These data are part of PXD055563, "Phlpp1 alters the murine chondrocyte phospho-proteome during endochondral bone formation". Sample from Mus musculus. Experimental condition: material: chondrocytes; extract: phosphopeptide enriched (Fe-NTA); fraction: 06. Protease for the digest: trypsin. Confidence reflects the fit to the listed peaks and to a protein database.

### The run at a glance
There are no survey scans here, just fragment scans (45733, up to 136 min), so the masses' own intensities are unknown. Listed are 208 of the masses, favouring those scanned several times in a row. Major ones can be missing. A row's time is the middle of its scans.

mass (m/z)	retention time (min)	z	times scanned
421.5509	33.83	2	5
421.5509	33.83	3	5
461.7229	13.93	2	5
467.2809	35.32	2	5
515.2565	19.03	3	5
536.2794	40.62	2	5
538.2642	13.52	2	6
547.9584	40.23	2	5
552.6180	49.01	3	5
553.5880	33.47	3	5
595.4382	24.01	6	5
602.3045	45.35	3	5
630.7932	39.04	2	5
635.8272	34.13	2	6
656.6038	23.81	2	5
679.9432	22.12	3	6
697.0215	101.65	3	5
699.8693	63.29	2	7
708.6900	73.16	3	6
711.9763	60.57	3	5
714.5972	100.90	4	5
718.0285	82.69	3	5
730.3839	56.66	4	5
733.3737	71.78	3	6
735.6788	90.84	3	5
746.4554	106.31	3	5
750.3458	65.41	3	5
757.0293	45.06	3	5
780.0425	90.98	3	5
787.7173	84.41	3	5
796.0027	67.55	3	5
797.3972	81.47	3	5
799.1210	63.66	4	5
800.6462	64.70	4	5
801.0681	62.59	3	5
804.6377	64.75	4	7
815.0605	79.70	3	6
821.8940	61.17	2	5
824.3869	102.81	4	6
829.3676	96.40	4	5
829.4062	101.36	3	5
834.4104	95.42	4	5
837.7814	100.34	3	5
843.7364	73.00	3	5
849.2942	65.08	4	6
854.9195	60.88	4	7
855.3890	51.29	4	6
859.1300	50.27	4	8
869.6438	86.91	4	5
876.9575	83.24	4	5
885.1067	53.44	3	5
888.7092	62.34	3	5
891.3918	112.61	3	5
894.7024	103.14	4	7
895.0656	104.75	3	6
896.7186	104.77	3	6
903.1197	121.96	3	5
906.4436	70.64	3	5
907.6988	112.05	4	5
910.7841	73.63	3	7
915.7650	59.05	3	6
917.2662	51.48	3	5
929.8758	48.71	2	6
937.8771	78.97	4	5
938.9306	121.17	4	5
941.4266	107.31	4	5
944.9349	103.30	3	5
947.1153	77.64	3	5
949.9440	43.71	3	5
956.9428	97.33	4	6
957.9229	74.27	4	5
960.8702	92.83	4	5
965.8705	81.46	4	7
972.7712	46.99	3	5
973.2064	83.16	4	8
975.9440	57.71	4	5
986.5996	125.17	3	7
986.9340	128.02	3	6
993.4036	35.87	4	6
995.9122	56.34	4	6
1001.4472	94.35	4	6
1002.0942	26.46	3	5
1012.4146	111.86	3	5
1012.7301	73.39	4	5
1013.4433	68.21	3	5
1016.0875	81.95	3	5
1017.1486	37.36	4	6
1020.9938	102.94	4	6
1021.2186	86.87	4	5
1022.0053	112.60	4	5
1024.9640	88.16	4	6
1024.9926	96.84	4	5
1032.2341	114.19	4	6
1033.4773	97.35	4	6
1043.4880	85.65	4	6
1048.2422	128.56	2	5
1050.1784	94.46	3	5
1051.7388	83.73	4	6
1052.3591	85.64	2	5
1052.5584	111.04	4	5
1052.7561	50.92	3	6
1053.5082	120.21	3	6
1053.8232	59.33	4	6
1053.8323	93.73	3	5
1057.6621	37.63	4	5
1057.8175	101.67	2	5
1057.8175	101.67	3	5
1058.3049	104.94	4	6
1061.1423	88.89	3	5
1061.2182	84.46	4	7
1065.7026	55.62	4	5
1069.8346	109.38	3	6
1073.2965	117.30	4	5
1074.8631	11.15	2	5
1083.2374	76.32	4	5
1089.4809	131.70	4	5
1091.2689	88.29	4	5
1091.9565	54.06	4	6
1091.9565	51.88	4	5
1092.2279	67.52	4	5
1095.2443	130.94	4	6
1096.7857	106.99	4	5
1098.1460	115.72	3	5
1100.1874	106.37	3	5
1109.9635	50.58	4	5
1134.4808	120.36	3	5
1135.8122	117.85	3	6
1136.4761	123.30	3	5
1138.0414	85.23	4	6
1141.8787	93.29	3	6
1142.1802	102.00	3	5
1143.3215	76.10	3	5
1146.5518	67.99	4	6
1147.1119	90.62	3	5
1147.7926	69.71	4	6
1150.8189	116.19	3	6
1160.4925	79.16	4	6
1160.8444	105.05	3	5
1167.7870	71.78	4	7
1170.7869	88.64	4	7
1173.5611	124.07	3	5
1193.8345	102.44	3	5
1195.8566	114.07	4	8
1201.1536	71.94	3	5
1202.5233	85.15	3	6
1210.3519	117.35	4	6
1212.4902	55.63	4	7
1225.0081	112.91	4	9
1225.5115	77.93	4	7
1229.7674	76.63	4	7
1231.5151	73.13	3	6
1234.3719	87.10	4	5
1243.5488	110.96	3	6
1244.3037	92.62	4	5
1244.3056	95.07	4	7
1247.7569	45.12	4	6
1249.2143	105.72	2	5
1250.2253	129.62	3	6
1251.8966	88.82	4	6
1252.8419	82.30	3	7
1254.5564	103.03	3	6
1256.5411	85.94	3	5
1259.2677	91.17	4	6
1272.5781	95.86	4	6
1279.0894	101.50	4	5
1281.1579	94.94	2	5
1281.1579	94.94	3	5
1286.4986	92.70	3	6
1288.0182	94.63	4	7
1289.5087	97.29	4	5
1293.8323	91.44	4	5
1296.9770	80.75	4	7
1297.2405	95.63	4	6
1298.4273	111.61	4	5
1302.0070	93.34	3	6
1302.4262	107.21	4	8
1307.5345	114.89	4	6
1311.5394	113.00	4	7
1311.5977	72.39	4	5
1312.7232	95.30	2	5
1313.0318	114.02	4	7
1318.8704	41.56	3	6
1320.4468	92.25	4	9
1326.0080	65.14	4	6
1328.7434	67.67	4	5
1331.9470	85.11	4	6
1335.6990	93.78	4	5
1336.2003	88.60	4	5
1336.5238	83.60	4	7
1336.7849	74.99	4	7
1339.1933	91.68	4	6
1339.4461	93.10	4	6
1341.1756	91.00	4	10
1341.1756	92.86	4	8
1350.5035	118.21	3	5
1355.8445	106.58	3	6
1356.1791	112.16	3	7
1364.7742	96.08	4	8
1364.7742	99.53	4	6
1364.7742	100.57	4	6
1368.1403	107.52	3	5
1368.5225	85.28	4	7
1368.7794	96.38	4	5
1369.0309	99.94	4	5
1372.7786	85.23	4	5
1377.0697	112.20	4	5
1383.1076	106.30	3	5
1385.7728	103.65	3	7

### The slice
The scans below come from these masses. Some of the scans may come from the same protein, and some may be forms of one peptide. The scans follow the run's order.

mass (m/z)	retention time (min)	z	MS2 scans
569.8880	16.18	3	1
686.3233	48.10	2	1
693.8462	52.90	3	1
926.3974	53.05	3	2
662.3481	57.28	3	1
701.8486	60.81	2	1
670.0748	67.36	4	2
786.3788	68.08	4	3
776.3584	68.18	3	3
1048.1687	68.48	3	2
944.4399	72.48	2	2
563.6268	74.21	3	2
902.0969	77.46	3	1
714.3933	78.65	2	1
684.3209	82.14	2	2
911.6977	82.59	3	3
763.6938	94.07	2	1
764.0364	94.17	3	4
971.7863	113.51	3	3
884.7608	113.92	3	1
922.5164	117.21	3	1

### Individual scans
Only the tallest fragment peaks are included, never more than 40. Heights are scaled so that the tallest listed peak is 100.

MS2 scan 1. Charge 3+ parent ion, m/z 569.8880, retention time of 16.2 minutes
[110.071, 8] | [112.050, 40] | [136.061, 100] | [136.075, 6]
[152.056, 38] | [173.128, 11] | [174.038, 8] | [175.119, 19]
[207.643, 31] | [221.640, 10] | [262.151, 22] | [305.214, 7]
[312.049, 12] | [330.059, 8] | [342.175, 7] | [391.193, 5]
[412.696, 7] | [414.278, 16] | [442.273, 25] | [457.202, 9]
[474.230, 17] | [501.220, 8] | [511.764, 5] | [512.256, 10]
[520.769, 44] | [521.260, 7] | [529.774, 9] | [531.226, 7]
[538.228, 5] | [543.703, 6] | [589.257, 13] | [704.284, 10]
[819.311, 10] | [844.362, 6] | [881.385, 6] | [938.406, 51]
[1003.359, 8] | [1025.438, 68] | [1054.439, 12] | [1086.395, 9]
Likeliest peptide: (tmtpro)-HTS(ph)DDDDM(ox)ESR
Probability correct: 65%
Not ruled out: (tmtpro)-HT(ph)SDDDDM(ox)ESR 35%
The doubt is over which residue is modified.
Protein: INO80 complex subunit D (Ino80d, Q66JY2)
What each peak is (top candidate): y1 = 175.119 | y2 = 262.151 | y3 = 391.193 | y4 = 538.228 | b1 = 442.273 | b1^2 = 221.640 | y4-CH4SO = 474.230 | y5-CH4SO = 589.257 | y6-CH4SO = 704.284 | y7-CH4SO = 819.311 | a1 = 414.278 | imm H = 110.071 | cleaved tag = 305.214

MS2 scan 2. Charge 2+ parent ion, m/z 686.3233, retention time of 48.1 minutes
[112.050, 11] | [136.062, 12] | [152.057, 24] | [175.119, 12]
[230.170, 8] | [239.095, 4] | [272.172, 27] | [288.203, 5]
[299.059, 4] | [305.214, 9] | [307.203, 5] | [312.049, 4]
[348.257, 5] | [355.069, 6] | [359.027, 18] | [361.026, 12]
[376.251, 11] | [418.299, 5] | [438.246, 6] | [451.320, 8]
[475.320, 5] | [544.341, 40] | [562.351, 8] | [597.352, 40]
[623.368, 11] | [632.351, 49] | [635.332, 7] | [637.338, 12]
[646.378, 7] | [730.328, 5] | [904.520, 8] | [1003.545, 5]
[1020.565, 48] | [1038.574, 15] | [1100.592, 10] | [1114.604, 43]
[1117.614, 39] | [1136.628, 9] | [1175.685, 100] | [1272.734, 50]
Likeliest peptide: (tmtpro)-AVS(ph)PPPS(ph)PR
Probability correct: 99%
Protein: Trinucleotide repeat-containing gene 18 protein (Tnrc18, Q80WC3)
What each peak is: y1 = 175.119 | y2 = 272.172 | y6 = 730.328 | b1 = 376.251 | b2 = 475.320 | y4-H3PO4 = 438.246 | y6-H3PO4 = 632.351 | b3-H3PO4 = 544.341 | a1 = 348.257 | prec-H3PO4^2 = 637.338 | cleaved tag = 305.214

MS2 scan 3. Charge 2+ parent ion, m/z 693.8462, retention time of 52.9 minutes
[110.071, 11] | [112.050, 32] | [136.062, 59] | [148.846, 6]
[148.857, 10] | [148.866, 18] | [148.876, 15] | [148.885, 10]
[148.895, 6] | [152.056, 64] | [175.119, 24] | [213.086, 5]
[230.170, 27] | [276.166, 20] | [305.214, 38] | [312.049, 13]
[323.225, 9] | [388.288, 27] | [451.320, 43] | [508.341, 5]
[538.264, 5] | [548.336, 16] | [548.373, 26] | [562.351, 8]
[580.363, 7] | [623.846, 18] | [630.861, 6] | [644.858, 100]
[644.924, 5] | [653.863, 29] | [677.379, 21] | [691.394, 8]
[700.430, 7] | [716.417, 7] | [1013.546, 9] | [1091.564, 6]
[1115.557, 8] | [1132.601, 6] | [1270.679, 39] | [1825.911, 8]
Likeliest peptide: (tmtpro)-RWS(ph)APETR
Probability correct: 90%
Protein: Ataxin-1 (Atxn1, P54254)
What each peak is: y1 = 175.119 | y2 = 276.166 | b3-H3PO4 = 716.417 | b6-H3PO4 = 1013.546 | prec-H3PO4^2 = 644.858 | cleaved tag = 305.214

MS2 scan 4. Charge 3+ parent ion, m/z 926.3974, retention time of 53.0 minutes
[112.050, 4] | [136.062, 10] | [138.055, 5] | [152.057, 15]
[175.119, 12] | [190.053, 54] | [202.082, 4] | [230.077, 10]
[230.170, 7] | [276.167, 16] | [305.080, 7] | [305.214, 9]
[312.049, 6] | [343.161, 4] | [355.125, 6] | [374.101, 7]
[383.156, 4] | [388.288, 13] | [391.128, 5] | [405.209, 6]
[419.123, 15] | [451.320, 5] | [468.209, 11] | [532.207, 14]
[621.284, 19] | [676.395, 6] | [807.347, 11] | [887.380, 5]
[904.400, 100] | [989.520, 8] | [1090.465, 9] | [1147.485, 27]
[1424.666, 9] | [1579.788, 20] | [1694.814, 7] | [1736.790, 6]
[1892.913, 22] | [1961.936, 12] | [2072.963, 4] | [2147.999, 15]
Likeliest peptide: (ac)-M(ox)DNLGES(ph)PTDK(tmtpro)GGEPGESEETR
Probability correct: 98%
Protein: Transcription initiation factor TFIID subunit 11 (Taf11, Q99JX1)
What each peak is: y1 = 175.119 | y2 = 276.167 | y3 = 405.209 | y5 = 621.284 | y7 = 807.347 | y8 = 904.400 | y10 = 1090.465 | y11 = 1147.485 | y12 = 1579.788 | y13 = 1694.814 | y15 = 1892.913 | b1 = 190.053 | b2 = 305.080 | b3 = 419.123 | b4 = 532.207 | y8-NH3 = 887.380 | y16-H3PO4 = 1961.936 | y18-H3PO4 = 2147.999 | b3-CH4SO = 355.125 | b4-CH4SO = 468.209 | a3 = 391.128 | DN-CO internal = 202.082 | DN internal = 230.077 | DNL internal = 343.161 | K(tmtpro)GGE internal = 676.395 | cleaved tag = 305.214

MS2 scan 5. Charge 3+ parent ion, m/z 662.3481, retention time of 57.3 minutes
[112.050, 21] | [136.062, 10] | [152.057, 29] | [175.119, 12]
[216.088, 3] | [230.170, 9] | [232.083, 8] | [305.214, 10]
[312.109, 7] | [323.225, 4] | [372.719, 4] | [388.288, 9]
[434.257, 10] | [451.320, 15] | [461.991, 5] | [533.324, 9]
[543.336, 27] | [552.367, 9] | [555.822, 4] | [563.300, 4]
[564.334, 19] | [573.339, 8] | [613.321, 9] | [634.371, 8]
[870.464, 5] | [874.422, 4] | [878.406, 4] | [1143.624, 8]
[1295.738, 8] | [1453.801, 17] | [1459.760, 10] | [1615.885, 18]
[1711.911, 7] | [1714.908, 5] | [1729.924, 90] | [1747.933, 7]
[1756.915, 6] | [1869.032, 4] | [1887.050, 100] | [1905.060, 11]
Likeliest peptide: (tmtpro)-EPGRPGVLQGPPGS(ph)PR
Probability correct: 90%
Protein: Trinucleotide repeat-containing gene 18 protein (Tnrc18, Q80WC3)
What each peak is: y1 = 175.119 | b1 = 434.257 | b4^2 = 372.719 | b10 = 1295.738 | y12-H3PO4 = 1143.624 | y15-H3PO4 = 1453.801 | b14-H3PO4 = 1615.885 | cleaved tag = 305.214

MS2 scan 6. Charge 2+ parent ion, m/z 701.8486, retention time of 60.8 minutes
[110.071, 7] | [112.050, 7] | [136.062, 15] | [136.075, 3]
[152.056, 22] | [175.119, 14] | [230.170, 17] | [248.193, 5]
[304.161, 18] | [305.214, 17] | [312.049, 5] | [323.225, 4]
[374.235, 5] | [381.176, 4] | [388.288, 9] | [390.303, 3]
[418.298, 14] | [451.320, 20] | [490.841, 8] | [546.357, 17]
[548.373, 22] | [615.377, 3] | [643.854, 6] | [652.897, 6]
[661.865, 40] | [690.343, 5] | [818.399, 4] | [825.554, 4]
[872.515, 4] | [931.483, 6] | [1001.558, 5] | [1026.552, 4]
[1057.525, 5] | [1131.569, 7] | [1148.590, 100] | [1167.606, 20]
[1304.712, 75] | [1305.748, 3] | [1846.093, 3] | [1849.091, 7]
Likeliest peptide: (tmtpro)-S(ph)LQSVAEER
Probability correct: 90%
Protein: Large ribosomal subunit protein eL15 (Rpl15, Q9CZM2)
What each peak is: y1 = 175.119 | y2 = 304.161 | y6 = 690.343 | y7 = 818.399 | y8 = 931.483 | b3-H3PO4 = 615.377 | b6-H3PO4 = 872.515 | b7-H3PO4 = 1001.558 | cleaved tag = 305.214

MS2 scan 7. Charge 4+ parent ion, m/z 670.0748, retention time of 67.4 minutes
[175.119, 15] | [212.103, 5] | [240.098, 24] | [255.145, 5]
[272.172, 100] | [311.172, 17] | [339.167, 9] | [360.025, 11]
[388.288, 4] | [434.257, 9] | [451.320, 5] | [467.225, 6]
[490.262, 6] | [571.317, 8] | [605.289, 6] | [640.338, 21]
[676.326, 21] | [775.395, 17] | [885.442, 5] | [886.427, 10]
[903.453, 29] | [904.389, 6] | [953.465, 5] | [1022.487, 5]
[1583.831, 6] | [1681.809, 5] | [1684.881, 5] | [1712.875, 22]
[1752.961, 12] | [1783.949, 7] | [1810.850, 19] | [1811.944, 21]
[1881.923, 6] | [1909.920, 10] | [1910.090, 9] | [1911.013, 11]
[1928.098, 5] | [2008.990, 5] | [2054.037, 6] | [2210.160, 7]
Likeliest peptide: (tmtpro)-EHS(ph)PSES(ph)EK(tmtpro)EVVIADPR
Probability correct: 75%
Not ruled out: (tmtpro)-EHS(ph)PS(ph)ESEK(tmtpro)EVVIADPR 20%
The doubt is over which residue is modified.
Protein: Transcriptional repressor NF-X1 (Nfx1, B1AY10)
What each peak is (top candidate): y1 = 175.119 | y2 = 272.172 | b1 = 434.257 | b2 = 571.317 | y2-NH3 = 255.145 | b3-H3PO4 = 640.338 | b5-H2O = 904.389 | b6-H3PO4 = 953.465 | b9-H3PO4 = 1681.809 | b10-H3PO4 = 1810.850 | b11-H3PO4 = 1909.920 | b12-H3PO4 = 2008.990

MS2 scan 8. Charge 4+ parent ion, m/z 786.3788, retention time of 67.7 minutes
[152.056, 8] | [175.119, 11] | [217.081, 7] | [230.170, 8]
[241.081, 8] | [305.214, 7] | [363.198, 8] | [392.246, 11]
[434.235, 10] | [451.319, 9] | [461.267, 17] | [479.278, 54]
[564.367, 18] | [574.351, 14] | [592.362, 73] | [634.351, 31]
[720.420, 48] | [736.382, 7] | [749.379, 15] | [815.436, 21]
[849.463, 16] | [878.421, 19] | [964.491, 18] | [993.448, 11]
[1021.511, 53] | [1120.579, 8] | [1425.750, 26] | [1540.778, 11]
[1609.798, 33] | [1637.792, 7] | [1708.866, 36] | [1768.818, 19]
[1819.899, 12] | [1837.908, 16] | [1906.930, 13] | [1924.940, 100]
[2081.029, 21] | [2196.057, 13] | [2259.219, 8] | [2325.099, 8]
Likeliest peptide: (tmtpro)-SSIQEDGVSEVS(ph)DK(tmtpro)DEDSLASTR
Probability correct: 95%
Protein: tRNA methyltransferase 10 homolog C (Trmt10c, Q3UFY8)
What each peak is: y1 = 175.119 | y3 = 363.198 | y4 = 434.235 | y6 = 634.351 | y7 = 749.379 | y8 = 878.421 | y9 = 993.448 | y10 = 1425.750 | y11 = 1540.778 | b1 = 392.246 | b2 = 479.278 | b3 = 592.362 | b4 = 720.420 | b5 = 849.463 | b6 = 964.491 | b7 = 1021.511 | b8 = 1120.579 | y12-H3PO4 = 1609.798 | y13-H3PO4 = 1708.866 | y14-H3PO4 = 1837.908 | y15-H3PO4 = 1924.940 | y17-H3PO4 = 2081.029 | y18-H3PO4 = 2196.057 | y19-H3PO4 = 2325.099 | b2-H2O = 461.267 | b3-H2O = 574.351 | a3 = 564.367 | SE internal = 217.081 | cleaved tag = 305.214

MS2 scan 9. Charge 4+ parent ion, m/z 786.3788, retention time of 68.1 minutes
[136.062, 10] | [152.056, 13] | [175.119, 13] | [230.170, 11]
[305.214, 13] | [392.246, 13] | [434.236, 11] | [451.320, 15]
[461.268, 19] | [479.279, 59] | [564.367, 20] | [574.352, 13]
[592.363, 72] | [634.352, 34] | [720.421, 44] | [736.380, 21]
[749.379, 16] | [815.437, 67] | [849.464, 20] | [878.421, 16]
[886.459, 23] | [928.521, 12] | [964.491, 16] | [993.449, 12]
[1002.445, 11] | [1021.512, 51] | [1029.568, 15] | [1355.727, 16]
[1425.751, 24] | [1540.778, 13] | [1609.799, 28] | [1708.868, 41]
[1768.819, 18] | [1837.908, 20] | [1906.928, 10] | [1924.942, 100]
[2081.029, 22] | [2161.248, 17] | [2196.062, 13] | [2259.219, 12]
The same precursor as scan 8 and at about the same time. Recurring here: scan 8's y1, y4, y6, y7, y8, y9, y10 and y11.
Likeliest peptide: (tmtpro)-SSIQEDGVSEVS(ph)DK(tmtpro)DEDSLASTR
Probability correct: 95%
Protein: tRNA methyltransferase 10 homolog C (Trmt10c, Q3UFY8)
What each peak is: y1 = 175.119 | y4 = 434.236 | y6 = 634.352 | y7 = 749.379 | y8 = 878.421 | y9 = 993.449 | y10 = 1425.751 | y11 = 1540.778 | b1 = 392.246 | b2 = 479.279 | b3 = 592.363 | b4 = 720.421 | b5 = 849.464 | b6 = 964.491 | b7 = 1021.512 | y12-H3PO4 = 1609.799 | y13-H3PO4 = 1708.868 | y14-H3PO4 = 1837.908 | y15-H3PO4 = 1924.942 | y17-H3PO4 = 2081.029 | y18-H3PO4 = 2196.062 | b2-H2O = 461.268 | b3-H2O = 574.352 | a3 = 564.367 | cleaved tag = 305.214

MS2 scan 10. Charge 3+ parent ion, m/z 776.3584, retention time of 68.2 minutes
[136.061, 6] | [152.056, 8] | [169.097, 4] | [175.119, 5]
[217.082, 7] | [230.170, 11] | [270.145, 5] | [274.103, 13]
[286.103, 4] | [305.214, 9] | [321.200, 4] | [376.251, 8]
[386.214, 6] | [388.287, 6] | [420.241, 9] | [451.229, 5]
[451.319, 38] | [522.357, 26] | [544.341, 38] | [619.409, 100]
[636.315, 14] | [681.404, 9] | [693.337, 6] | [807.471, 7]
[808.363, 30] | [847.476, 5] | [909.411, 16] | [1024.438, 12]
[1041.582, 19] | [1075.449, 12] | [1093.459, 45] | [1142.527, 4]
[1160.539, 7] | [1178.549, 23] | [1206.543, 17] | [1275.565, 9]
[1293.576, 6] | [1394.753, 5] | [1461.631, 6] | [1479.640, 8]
Likeliest peptide: (tmtpro)-DSEGDTDS(ph)ISEGMPAK(tmtpro)
Probability correct: 80%
Not ruled out: (tmtpro)-DSEGDTDSIS(ph)EGMPAK(tmtpro) 15%
The doubt is over which residue is modified.
Protein: Beta-gamma crystallin domain containing 3 (Crybg3, A0A338P6N4)
What each peak is (top candidate): y1 = 451.319 | y2 = 522.357 | y3 = 619.409 | y5 = 807.471 | b1 = 420.241 | b3 = 636.315 | b4 = 693.337 | b5 = 808.363 | b6 = 909.411 | b7 = 1024.438 | b8-H3PO4 = 1093.459 | b9-H3PO4 = 1206.543 | b10-H3PO4 = 1293.576 | b12-H3PO4 = 1479.640 | PA internal = 169.097 | SE internal = 217.082 | SEG internal = 274.103 | cleaved tag = 305.214

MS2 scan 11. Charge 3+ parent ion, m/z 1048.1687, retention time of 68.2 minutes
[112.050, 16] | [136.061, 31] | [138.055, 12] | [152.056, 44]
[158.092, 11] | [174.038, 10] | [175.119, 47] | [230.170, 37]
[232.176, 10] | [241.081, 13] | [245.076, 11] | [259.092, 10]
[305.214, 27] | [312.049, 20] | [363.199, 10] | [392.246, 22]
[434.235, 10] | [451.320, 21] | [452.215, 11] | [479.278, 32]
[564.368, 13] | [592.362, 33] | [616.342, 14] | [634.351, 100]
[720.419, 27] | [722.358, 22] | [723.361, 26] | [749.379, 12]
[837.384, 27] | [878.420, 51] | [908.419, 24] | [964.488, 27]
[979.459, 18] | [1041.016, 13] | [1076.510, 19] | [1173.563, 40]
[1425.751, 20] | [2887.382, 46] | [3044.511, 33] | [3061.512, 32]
The same neutral mass as scan 8, in a different charge state and at about the same time. A modification may sit on another residue here, which would move the fragments between the two sites. Recurring here: that scan's b6, y1, y3, y4, y6, y7, y8 and y10.
Likeliest peptide: (tmtpro)-SSIQEDGVS(ph)EVSDK(tmtpro)DEDSLASTR
Probability correct: 60%
Not ruled out: (tmtpro)-SSIQEDGVSEVS(ph)DK(tmtpro)DEDSLASTR 35%
The doubt is over which residue is modified.
Protein: tRNA methyltransferase 10 homolog C (Trmt10c, Q3UFY8)
What each peak is (top candidate): y1 = 175.119 | y3 = 363.199 | y4 = 434.235 | y6 = 634.351 | y7 = 749.379 | y8 = 878.420 | y10 = 1425.751 | b1 = 392.246 | b2 = 479.278 | b3 = 592.362 | b4 = 720.419 | b6 = 964.488 | y1-NH3 = 158.092 | y6-H2O = 616.342 | y17-H3PO4^2 = 1041.016 | a3 = 564.368 | ED internal = 245.076 | cleaved tag = 305.214

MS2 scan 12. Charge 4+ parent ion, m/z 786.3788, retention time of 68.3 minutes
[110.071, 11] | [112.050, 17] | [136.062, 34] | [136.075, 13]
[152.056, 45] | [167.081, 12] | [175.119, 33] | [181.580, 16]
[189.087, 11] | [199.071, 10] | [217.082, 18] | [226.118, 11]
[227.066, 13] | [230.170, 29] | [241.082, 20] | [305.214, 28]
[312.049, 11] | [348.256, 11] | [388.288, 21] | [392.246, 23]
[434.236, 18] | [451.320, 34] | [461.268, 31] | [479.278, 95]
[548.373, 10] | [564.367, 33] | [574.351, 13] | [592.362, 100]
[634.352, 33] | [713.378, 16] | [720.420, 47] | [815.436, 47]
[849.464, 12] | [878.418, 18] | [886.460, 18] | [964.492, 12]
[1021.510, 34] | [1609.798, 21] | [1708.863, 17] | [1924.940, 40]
Same precursor as scan 8. The peaks in common include scan 8's b4, b5, b6, b7, y1, y4, y6 and y8.
Likeliest peptide: (tmtpro)-SSIQEDGVSEVS(ph)DK(tmtpro)DEDSLASTR
Probability correct: 95%
Protein: tRNA methyltransferase 10 homolog C (Trmt10c, Q3UFY8)
What each peak is: y1 = 175.119 | y4 = 434.236 | y6 = 634.352 | y8 = 878.418 | y10^2 = 713.378 | b1 = 392.246 | b2 = 479.278 | b3 = 592.362 | b4 = 720.420 | b5 = 849.464 | b6 = 964.492 | b7 = 1021.510 | y12-H3PO4 = 1609.798 | y13-H3PO4 = 1708.863 | y15-H3PO4 = 1924.940 | b2-H2O = 461.268 | b3-H2O = 574.351 | a3 = 564.367 | ST internal = 189.087 | SE-H2O internal = 199.071 | SE internal = 217.082 | cleaved tag = 305.214

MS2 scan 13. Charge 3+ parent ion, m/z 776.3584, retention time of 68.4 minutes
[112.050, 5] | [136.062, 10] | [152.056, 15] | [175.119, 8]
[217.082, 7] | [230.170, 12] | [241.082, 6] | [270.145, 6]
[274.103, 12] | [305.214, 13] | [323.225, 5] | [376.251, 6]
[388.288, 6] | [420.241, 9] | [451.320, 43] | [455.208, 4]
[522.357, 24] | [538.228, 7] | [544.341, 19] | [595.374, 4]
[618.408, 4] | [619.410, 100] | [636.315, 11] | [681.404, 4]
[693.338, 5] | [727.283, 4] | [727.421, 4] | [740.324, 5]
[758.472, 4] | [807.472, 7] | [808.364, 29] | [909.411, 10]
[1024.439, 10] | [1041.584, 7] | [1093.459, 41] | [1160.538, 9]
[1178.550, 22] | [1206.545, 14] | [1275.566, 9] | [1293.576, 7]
Likeliest peptide: (tmtpro)-DSEGDTDS(ph)ISEGMPAK(tmtpro)
Probability correct: 80%
Not ruled out: (tmtpro)-DSEGDTDSIS(ph)EGMPAK(tmtpro) 15%
The doubt is over which residue is modified.
Protein: Beta-gamma crystallin domain containing 3 (Crybg3, A0A338P6N4)
What each peak is (top candidate): y1 = 451.320 | y2 = 522.357 | y3 = 619.410 | y5 = 807.472 | b1 = 420.241 | b3 = 636.315 | b4 = 693.338 | b5 = 808.364 | b6 = 909.411 | b7 = 1024.439 | b8-H3PO4 = 1093.459 | b9-H3PO4 = 1206.545 | b10-H3PO4 = 1293.576 | SE internal = 217.082 | SEG internal = 274.103 | cleaved tag = 305.214

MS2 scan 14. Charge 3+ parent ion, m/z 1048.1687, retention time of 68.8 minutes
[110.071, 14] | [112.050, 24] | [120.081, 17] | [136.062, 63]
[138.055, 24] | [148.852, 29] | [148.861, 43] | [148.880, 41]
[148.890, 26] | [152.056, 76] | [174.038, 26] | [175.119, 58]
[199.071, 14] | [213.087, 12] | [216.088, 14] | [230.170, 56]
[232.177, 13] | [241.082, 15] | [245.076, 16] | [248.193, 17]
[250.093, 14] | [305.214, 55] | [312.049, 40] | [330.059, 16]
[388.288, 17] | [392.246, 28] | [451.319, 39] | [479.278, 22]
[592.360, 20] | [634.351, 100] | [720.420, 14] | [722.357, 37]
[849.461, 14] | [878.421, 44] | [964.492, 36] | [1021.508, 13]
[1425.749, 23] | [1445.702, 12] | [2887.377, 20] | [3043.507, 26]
Same neutral mass as scan 8, at another charge. A modification may sit on another residue here, which would move the fragments between the two sites. Shared peaks include scan 8's b4, b5, b6, b7, y1, y6, y8 and y10.
Likeliest peptide: (tmtpro)-SSIQEDGVS(ph)EVSDK(tmtpro)DEDSLASTR
Probability correct: 65%
Not ruled out: (tmtpro)-SSIQEDGVSEVS(ph)DK(tmtpro)DEDSLASTR 35%
The doubt is over which residue is modified.
Protein: tRNA methyltransferase 10 homolog C (Trmt10c, Q3UFY8)
What each peak is (top candidate): y1 = 175.119 | y6 = 634.351 | y8 = 878.421 | y10 = 1425.749 | b1 = 392.246 | b2 = 479.278 | b3 = 592.360 | b4 = 720.420 | b5 = 849.461 | b6 = 964.492 | b7 = 1021.508 | cleaved tag = 305.214

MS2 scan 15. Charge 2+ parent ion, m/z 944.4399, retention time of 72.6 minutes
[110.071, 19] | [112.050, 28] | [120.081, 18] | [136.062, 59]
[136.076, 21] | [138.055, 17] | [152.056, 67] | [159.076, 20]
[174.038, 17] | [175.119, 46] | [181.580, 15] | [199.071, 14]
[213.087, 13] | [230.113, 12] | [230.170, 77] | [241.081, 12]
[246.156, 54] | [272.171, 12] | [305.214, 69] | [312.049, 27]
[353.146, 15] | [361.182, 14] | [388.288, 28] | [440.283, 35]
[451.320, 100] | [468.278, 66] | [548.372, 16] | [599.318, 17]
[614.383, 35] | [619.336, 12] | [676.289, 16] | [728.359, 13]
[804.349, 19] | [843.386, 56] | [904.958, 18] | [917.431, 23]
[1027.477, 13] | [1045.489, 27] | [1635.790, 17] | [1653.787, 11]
Likeliest peptide: (tmtpro)-YMEDSTY(ph)YK(tmtpro)
Probability correct: 50%
Not ruled out: (tmtpro)-YMEDST(ph)YYK(tmtpro) 25%; (tmtpro)-YMEDS(ph)TYYK(tmtpro) 25%
The doubt is over which residue is modified.
Protein: Focal adhesion kinase 1 (Ptk2, P34152)
What each peak is (top candidate): y1 = 451.320 | y2 = 614.383 | y5 = 1045.489 | b1 = 468.278 | b2 = 599.318 | b3 = 728.359 | b4 = 843.386 | y5-H2O = 1027.477 | a1 = 440.283 | imm Y = 136.076 | cleaved tag = 305.214

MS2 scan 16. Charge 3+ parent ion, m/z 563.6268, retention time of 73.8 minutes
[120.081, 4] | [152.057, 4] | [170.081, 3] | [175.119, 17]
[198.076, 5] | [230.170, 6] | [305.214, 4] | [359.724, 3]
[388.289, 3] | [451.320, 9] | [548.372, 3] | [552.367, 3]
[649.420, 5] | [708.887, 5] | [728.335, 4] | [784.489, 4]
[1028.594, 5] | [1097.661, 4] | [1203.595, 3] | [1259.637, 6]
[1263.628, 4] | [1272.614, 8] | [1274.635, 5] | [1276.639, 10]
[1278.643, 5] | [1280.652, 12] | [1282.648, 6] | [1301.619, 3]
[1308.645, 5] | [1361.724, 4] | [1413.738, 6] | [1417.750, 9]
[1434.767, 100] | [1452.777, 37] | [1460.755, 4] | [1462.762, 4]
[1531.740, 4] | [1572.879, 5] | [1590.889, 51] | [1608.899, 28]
Likeliest peptide: (tmtpro)-GK(tmtpro)S(ph)SFFGDR
Probability correct: 85%
Not ruled out: another sequence or form 15%
Protein: ATP-dependent RNA helicase DDX3X (Ddx3x, Q62167)
What each peak is: y1 = 175.119 | y6 = 728.335 | b5-H3PO4 = 1097.661 | b8-H3PO4^2 = 708.887 | imm F = 120.081 | cleaved tag = 305.214

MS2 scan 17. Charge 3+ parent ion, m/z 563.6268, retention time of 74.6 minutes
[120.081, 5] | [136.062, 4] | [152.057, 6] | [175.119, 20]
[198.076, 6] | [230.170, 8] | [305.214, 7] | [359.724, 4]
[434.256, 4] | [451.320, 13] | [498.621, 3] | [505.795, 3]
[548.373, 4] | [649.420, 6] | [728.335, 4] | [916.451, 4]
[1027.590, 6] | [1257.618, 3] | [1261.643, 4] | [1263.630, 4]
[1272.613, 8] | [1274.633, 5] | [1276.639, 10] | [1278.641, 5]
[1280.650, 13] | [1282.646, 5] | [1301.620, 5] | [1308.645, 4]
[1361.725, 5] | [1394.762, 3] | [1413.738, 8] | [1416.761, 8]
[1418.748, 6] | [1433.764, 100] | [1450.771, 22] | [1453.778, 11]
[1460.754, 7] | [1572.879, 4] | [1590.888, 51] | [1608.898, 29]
Likeliest peptide: (tmtpro)-GK(tmtpro)S(ph)SFFGDR
Probability correct: 85%
Not ruled out: (tmtpro)-GK(tmtpro)SS(ph)FFGDR 5%
The doubt is over which residue is modified.
Protein: ATP-dependent RNA helicase DDX3X (Ddx3x, Q62167)
What each peak is (top candidate): y1 = 175.119 | y6 = 728.335 | b8-H3PO4 = 1416.761 | imm F = 120.081 | cleaved tag = 305.214

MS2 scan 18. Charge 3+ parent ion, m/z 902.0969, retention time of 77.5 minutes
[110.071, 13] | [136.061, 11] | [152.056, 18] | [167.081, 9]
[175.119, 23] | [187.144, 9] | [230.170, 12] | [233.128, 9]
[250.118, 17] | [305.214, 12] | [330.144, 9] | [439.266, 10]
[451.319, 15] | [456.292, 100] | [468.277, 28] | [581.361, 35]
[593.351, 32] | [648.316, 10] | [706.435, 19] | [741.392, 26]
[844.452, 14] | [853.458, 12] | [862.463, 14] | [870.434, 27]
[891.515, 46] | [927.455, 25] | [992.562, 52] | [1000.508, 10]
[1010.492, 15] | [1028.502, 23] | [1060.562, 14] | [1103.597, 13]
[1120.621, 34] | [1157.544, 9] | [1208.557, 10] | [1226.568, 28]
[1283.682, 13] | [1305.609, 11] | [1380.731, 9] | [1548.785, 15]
Likeliest peptide: (tmtpro)-YLC(cam)EGTES(ph)PYQTGQLHPAIR
Probability correct: 99%
Protein: Receptor-type tyrosine-protein phosphatase kappa (Ptprk, B2RRF0)
What each peak is: y1 = 175.119 | y4 = 456.292 | y5 = 593.351 | y6 = 706.435 | y8 = 891.515 | y9 = 992.562 | y10 = 1120.621 | y11 = 1283.682 | y12 = 1380.731 | b1 = 468.277 | b2 = 581.361 | b3 = 741.392 | b4 = 870.434 | b5 = 927.455 | b6 = 1028.502 | b7 = 1157.544 | y4-NH3 = 439.266 | y10-NH3 = 1103.597 | b6-H2O = 1010.492 | b8-H3PO4 = 1226.568 | a6 = 1000.508 | imm H = 110.071 | cleaved tag = 305.214

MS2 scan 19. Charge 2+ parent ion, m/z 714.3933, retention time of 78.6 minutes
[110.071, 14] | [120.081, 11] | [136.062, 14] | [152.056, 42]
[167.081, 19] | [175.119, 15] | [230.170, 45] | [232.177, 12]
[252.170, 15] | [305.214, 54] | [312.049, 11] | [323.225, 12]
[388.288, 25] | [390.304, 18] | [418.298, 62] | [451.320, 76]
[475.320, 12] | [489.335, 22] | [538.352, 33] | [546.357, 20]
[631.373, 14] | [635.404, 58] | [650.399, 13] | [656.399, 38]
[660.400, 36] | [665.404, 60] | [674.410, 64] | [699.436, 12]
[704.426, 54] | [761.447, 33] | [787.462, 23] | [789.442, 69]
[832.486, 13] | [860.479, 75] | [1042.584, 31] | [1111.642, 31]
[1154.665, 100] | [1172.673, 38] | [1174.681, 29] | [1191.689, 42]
Likeliest peptide: (tmtpro)-LGS(ph)SFTK(tmtpro)
Probability correct: 20%
Not ruled out: (tmtpro)-LGSS(ph)FTK(tmtpro) 15%; another sequence or form 65%
The doubt is over which residue is modified.
Protein: UTP--glucose-1-phosphate uridylyltransferase (Ugp2, Q91ZJ5), if the peptide is right
What each peak is (top candidate): y1 = 451.320 | y3 = 699.436 | b1 = 418.298 | b2 = 475.320 | b4-H3PO4 = 631.373 | a1 = 390.304 | prec-H3PO4^2 = 665.404 | imm F = 120.081 | cleaved tag = 305.214

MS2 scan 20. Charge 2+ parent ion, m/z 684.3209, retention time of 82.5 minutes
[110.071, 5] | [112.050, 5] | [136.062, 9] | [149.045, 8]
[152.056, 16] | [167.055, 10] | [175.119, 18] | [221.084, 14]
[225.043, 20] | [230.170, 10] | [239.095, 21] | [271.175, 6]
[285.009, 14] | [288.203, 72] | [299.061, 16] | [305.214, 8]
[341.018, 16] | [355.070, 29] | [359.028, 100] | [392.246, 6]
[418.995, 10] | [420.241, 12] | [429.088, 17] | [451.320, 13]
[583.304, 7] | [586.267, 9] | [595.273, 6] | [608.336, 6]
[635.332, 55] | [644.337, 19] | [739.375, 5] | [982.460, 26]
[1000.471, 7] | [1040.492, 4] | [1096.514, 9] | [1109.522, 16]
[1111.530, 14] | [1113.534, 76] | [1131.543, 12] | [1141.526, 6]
Likeliest peptide: (tmtpro)-SFS(ph)MQDLR
Probability correct: 95%
Protein: Receptor expression-enhancing protein 4 (Reep4, Q8K072)
What each peak is: y1 = 175.119 | y2 = 288.203 | b1 = 392.246 | y2-NH3 = 271.175 | b3-H3PO4 = 608.336 | b4-H3PO4 = 739.375 | b6-H3PO4 = 982.460 | prec-H3PO4^2 = 635.332 | cleaved tag = 305.214

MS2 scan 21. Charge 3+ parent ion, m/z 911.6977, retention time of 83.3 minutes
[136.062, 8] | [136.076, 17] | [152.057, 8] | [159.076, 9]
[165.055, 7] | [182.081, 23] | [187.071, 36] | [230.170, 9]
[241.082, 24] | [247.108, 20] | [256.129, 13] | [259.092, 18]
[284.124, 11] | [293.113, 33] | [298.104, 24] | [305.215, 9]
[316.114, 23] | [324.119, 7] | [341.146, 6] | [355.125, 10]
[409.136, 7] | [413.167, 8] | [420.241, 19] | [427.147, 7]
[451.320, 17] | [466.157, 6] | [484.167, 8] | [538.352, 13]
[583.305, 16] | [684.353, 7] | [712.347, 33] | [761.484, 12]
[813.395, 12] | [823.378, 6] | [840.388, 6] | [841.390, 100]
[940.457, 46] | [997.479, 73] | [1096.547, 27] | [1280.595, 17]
Likeliest peptide: (tmtpro)-DYEEVGVDS(ph)VEGEGEEEGEEY
Probability correct: 90%
Protein: Tubulin alpha-1A chain (Tuba1a, P68369) (or a close relative)
What each peak is: y1 = 182.081 | b1 = 420.241 | b2 = 583.305 | b3 = 712.347 | b4 = 841.390 | b5 = 940.457 | b6 = 997.479 | b7 = 1096.547 | y2-H2O = 293.113 | b4-H2O = 823.378 | b9-H3PO4 = 1280.595 | a3 = 684.353 | a4 = 813.395 | EG-CO internal = 159.076 | EG internal = 187.071 | EE-H2O internal = 241.082 | EE internal = 259.092 | EGE-H2O internal = 298.104 | EGE internal = 316.114 | imm Y = 136.076 | cleaved tag = 305.215

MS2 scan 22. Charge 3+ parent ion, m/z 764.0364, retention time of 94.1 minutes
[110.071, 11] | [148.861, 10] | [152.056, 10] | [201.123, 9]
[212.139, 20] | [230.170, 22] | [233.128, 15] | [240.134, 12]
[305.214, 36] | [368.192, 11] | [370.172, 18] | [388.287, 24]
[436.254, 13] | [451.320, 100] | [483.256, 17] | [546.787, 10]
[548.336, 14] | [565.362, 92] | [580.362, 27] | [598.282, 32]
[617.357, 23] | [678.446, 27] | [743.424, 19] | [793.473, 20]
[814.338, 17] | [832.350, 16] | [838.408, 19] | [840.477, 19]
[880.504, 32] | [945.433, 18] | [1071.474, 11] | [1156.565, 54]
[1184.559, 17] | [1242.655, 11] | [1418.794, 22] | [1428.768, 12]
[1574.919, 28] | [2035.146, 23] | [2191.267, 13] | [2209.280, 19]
Likeliest peptide: (tmtpro)-MWSESS(ph)LDEPYEK(tmtpro) isolated at M+1
Probability correct: 40%
Not ruled out: (tmtpro)-MWSES(ph)SLDEPYEK(tmtpro) isolated at M+1 30%; another sequence or form 30%
The doubt is over which residue is modified.
Protein: FERM domain-containing protein 4A (Frmd4a, Q8BIE6), if the peptide is right
What each peak is (top candidate): y1 = 451.320 | y2 = 580.362 | y3 = 743.424 | y4 = 840.477 | b1 = 436.254 | b4 = 838.408 | cleaved tag = 305.214

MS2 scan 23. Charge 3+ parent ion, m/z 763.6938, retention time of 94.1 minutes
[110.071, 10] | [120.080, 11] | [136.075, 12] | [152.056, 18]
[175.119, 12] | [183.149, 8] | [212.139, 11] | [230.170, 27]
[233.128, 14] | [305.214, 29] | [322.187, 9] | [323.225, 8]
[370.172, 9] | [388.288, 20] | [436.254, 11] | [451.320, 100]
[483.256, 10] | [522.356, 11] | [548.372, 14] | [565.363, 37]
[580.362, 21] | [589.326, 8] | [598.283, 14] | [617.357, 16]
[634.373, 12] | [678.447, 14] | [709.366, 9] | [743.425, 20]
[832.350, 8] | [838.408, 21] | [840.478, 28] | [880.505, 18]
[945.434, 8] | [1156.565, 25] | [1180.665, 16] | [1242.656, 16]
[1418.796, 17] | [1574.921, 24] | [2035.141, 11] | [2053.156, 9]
Likeliest peptide: (tmtpro)-MWSESS(ph)LDEPYEK(tmtpro)
Probability correct: 55%
Not ruled out: (tmtpro)-MWSES(ph)SLDEPYEK(tmtpro) 45%
The doubt is over which residue is modified.
Protein: FERM domain-containing protein 4A (Frmd4a, Q8BIE6)
What each peak is (top candidate): y1 = 451.320 | y2 = 580.362 | y3 = 743.425 | y4 = 840.478 | b1 = 436.254 | b3 = 709.366 | b4 = 838.408 | imm Y = 136.075 | cleaved tag = 305.214

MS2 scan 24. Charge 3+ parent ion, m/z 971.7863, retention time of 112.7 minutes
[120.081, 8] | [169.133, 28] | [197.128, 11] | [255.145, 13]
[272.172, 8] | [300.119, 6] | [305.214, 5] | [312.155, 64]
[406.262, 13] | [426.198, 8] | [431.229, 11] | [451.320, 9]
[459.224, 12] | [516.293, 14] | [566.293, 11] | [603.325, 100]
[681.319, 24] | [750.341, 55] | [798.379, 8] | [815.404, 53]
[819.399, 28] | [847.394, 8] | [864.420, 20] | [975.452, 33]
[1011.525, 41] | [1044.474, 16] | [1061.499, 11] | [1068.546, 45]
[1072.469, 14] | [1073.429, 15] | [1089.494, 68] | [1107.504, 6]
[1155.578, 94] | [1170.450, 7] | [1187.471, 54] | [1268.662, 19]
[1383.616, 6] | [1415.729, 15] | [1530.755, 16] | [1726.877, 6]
Likeliest peptide: (tmtpro)-TC(cam)DS(ph)PQNPVDFISGPVPDSPFPR
Probability correct: 99%
Protein: Ubiquitin carboxyl-terminal hydrolase 10 (Usp10, P52479)
What each peak is: y2 = 272.172 | y4 = 516.293 | y5 = 603.325 | y7 = 815.404 | y9 = 1011.525 | y10 = 1068.546 | y11 = 1155.578 | y12 = 1268.662 | y13 = 1415.729 | y14 = 1530.755 | y16 = 1726.877 | b1 = 406.262 | b2 = 566.293 | b3 = 681.319 | b6 = 1073.429 | b7 = 1187.471 | y2-NH3 = 255.145 | y7-NH3 = 798.379 | b4-H3PO4 = 750.341 | b5-H3PO4 = 847.394 | b6-H3PO4 = 975.452 | b7-H3PO4 = 1089.494 | b7-NH3 = 1170.450 | PV-CO internal = 169.133 | PV internal = 197.128 | PDS internal = 300.119 | PVD internal = 312.155 | NPVD internal = 426.198 | PVDF internal = 459.224 | imm F = 120.081 | cleaved tag = 305.214

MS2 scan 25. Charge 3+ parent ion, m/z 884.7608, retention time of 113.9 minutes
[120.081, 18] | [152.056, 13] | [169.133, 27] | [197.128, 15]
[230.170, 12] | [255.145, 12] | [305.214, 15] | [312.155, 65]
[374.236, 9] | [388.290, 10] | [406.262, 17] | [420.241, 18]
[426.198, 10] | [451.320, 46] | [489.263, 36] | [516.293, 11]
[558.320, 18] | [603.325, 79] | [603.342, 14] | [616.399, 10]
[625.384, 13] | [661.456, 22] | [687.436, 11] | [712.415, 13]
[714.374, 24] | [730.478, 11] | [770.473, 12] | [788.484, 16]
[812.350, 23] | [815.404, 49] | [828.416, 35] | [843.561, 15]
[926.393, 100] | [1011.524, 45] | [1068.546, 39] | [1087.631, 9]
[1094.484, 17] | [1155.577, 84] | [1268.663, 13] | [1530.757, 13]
Compared with scan 24, the neutral mass is about 261.08 Da lighter. The peaks in common include scan 24's y4, y5, y7, y9, y10, y11, y12 and y14. Shifted by that mass: scan 24's b3 to 420.241 (b1 here), b6 to 812.350 (b4 here), b7 to 926.393 (b5 here).
Likeliest peptide: (tmtpro)-DS(ph)PQNPVDFISGPVPDSPFPR
Probability correct: 99%
Protein: Ubiquitin carboxyl-terminal hydrolase 10 (Usp10, P52479)
What each peak is: y4 = 516.293 | y5 = 603.325 | y7 = 815.404 | y9 = 1011.524 | y10 = 1068.546 | y11 = 1155.577 | y12 = 1268.663 | y14 = 1530.757 | b1 = 420.241 | b4 = 812.350 | b5 = 926.393 | y2-NH3 = 255.145 | b2-H3PO4 = 489.263 | b4-H3PO4 = 714.374 | b5-H3PO4 = 828.416 | PV-CO internal = 169.133 | PV internal = 197.128 | PVD internal = 312.155 | NPVD internal = 426.198 | imm F = 120.081 | cleaved tag = 305.214

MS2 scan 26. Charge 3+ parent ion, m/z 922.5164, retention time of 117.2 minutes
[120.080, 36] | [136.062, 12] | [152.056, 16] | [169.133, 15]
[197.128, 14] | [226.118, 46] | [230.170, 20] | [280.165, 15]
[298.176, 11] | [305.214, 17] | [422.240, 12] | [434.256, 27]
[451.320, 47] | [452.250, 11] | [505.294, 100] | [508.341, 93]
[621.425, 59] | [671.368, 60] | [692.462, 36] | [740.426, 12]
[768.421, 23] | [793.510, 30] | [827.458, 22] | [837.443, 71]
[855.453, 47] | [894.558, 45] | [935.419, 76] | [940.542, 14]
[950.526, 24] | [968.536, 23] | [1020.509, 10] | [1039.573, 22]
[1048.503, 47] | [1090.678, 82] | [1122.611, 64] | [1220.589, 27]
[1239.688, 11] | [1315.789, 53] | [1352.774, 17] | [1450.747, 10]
Likeliest peptide: (tmtpro)-EAPS(ph)PSIATVLPQPVTTALGK(tmtpro)
Probability correct: 99%
Protein: Protein NEDD1 (Nedd1, P33215)
What each peak is: y1 = 451.320 | y2 = 508.341 | y3 = 621.425 | y4 = 692.462 | y5 = 793.510 | y6 = 894.558 | y8 = 1090.678 | y10 = 1315.789 | b1 = 434.256 | b2 = 505.294 | b11 = 1450.747 | y19-NH3^2 = 1122.611 | b4-H3PO4 = 671.368 | b5-H3PO4 = 768.421 | b6-H3PO4 = 855.453 | b6-H2O = 935.419 | b7-H3PO4 = 968.536 | b7-H2O = 1048.503 | b8-H3PO4 = 1039.573 | b9-H2O = 1220.589 | b10-H3PO4 = 1239.688 | b11-H3PO4 = 1352.774 | PV-CO internal = 169.133 | PV internal = 197.128 | PQ internal = 226.118 | PSI-H2O internal = 280.165 | PSI internal = 298.176 | PQPV internal = 422.240 | cleaved tag = 305.214

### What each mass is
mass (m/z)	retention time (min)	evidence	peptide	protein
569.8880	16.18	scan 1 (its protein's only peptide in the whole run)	(tmtpro)-HTS(ph)DDDDM(ox)ESR (site uncertain)	Ino80d (rests on one peptide)
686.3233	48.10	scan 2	(tmtpro)-AVS(ph)PPPS(ph)PR	Tnrc18
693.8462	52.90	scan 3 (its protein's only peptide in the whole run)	(tmtpro)-RWS(ph)APETR	Atxn1 (rests on one peptide)
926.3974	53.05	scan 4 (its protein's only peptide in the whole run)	(ac)-M(ox)DNLGES(ph)PTDK(tmtpro)GGEPGESEETR	Taf11 (rests on one peptide)
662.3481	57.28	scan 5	(tmtpro)-EPGRPGVLQGPPGS(ph)PR	Tnrc18
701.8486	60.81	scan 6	(tmtpro)-S(ph)LQSVAEER	Rpl15
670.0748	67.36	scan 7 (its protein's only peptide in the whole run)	(tmtpro)-EHS(ph)PSES(ph)EK(tmtpro)EVVIADPR (site uncertain)	Nfx1 (rests on one peptide)
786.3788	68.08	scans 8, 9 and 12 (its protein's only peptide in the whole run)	(tmtpro)-SSIQEDGVSEVS(ph)DK(tmtpro)DEDSLASTR	Trmt10c (rests on one peptide)
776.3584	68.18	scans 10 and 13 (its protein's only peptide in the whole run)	(tmtpro)-DSEGDTDS(ph)ISEGMPAK(tmtpro) (site uncertain)	Crybg3 (rests on one peptide)
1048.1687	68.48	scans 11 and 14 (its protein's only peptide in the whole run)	(tmtpro)-SSIQEDGVS(ph)EVSDK(tmtpro)DEDSLASTR (site uncertain)	Trmt10c (rests on one peptide)
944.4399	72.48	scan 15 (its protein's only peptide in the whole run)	(tmtpro)-YMEDSTY(ph)YK(tmtpro) (site uncertain)	Ptk2 (rests on one peptide)
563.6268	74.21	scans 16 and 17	(tmtpro)-GK(tmtpro)S(ph)SFFGDR	Ddx3x
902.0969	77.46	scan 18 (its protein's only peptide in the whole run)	(tmtpro)-YLC(cam)EGTES(ph)PYQTGQLHPAIR	Ptprk (rests on one peptide)
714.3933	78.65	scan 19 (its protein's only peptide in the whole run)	(tmtpro)-LGS(ph)SFTK(tmtpro) (only a guess)	Ugp2, if the peptide is right (rests on one peptide)
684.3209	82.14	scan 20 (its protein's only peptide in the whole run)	(tmtpro)-SFS(ph)MQDLR	Reep4 (rests on one peptide)
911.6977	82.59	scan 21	(tmtpro)-DYEEVGVDS(ph)VEGEGEEEGEEY	Tuba1a (or a close relative)
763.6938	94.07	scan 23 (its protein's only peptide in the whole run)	(tmtpro)-MWSESS(ph)LDEPYEK(tmtpro) (site uncertain)	Frmd4a (rests on one peptide)
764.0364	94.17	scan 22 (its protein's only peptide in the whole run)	(tmtpro)-MWSESS(ph)LDEPYEK(tmtpro) isolated at M+1 (only a guess)	Frmd4a, if the peptide is right (rests on one peptide)
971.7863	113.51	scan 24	(tmtpro)-TC(cam)DS(ph)PQNPVDFISGPVPDSPFPR	Usp10
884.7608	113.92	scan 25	(tmtpro)-DS(ph)PQNPVDFISGPVPDSPFPR	Usp10
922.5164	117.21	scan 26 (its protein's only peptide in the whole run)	(tmtpro)-EAPS(ph)PSIATVLPQPVTTALGK(tmtpro)	Nedd1 (rests on one peptide)

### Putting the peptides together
- Scans 2 and 5: 2 peptides of Trinucleotide repeat-containing gene 18 protein (Tnrc18, Q80WC3). These scans cover residues 335-350 and 915-923 of its 2878 residues.
- Scans 24 and 25: 2 peptides of Ubiquitin carboxyl-terminal hydrolase 10 (Usp10, P52479). These scans cover residues 205-227 of its 792 residues.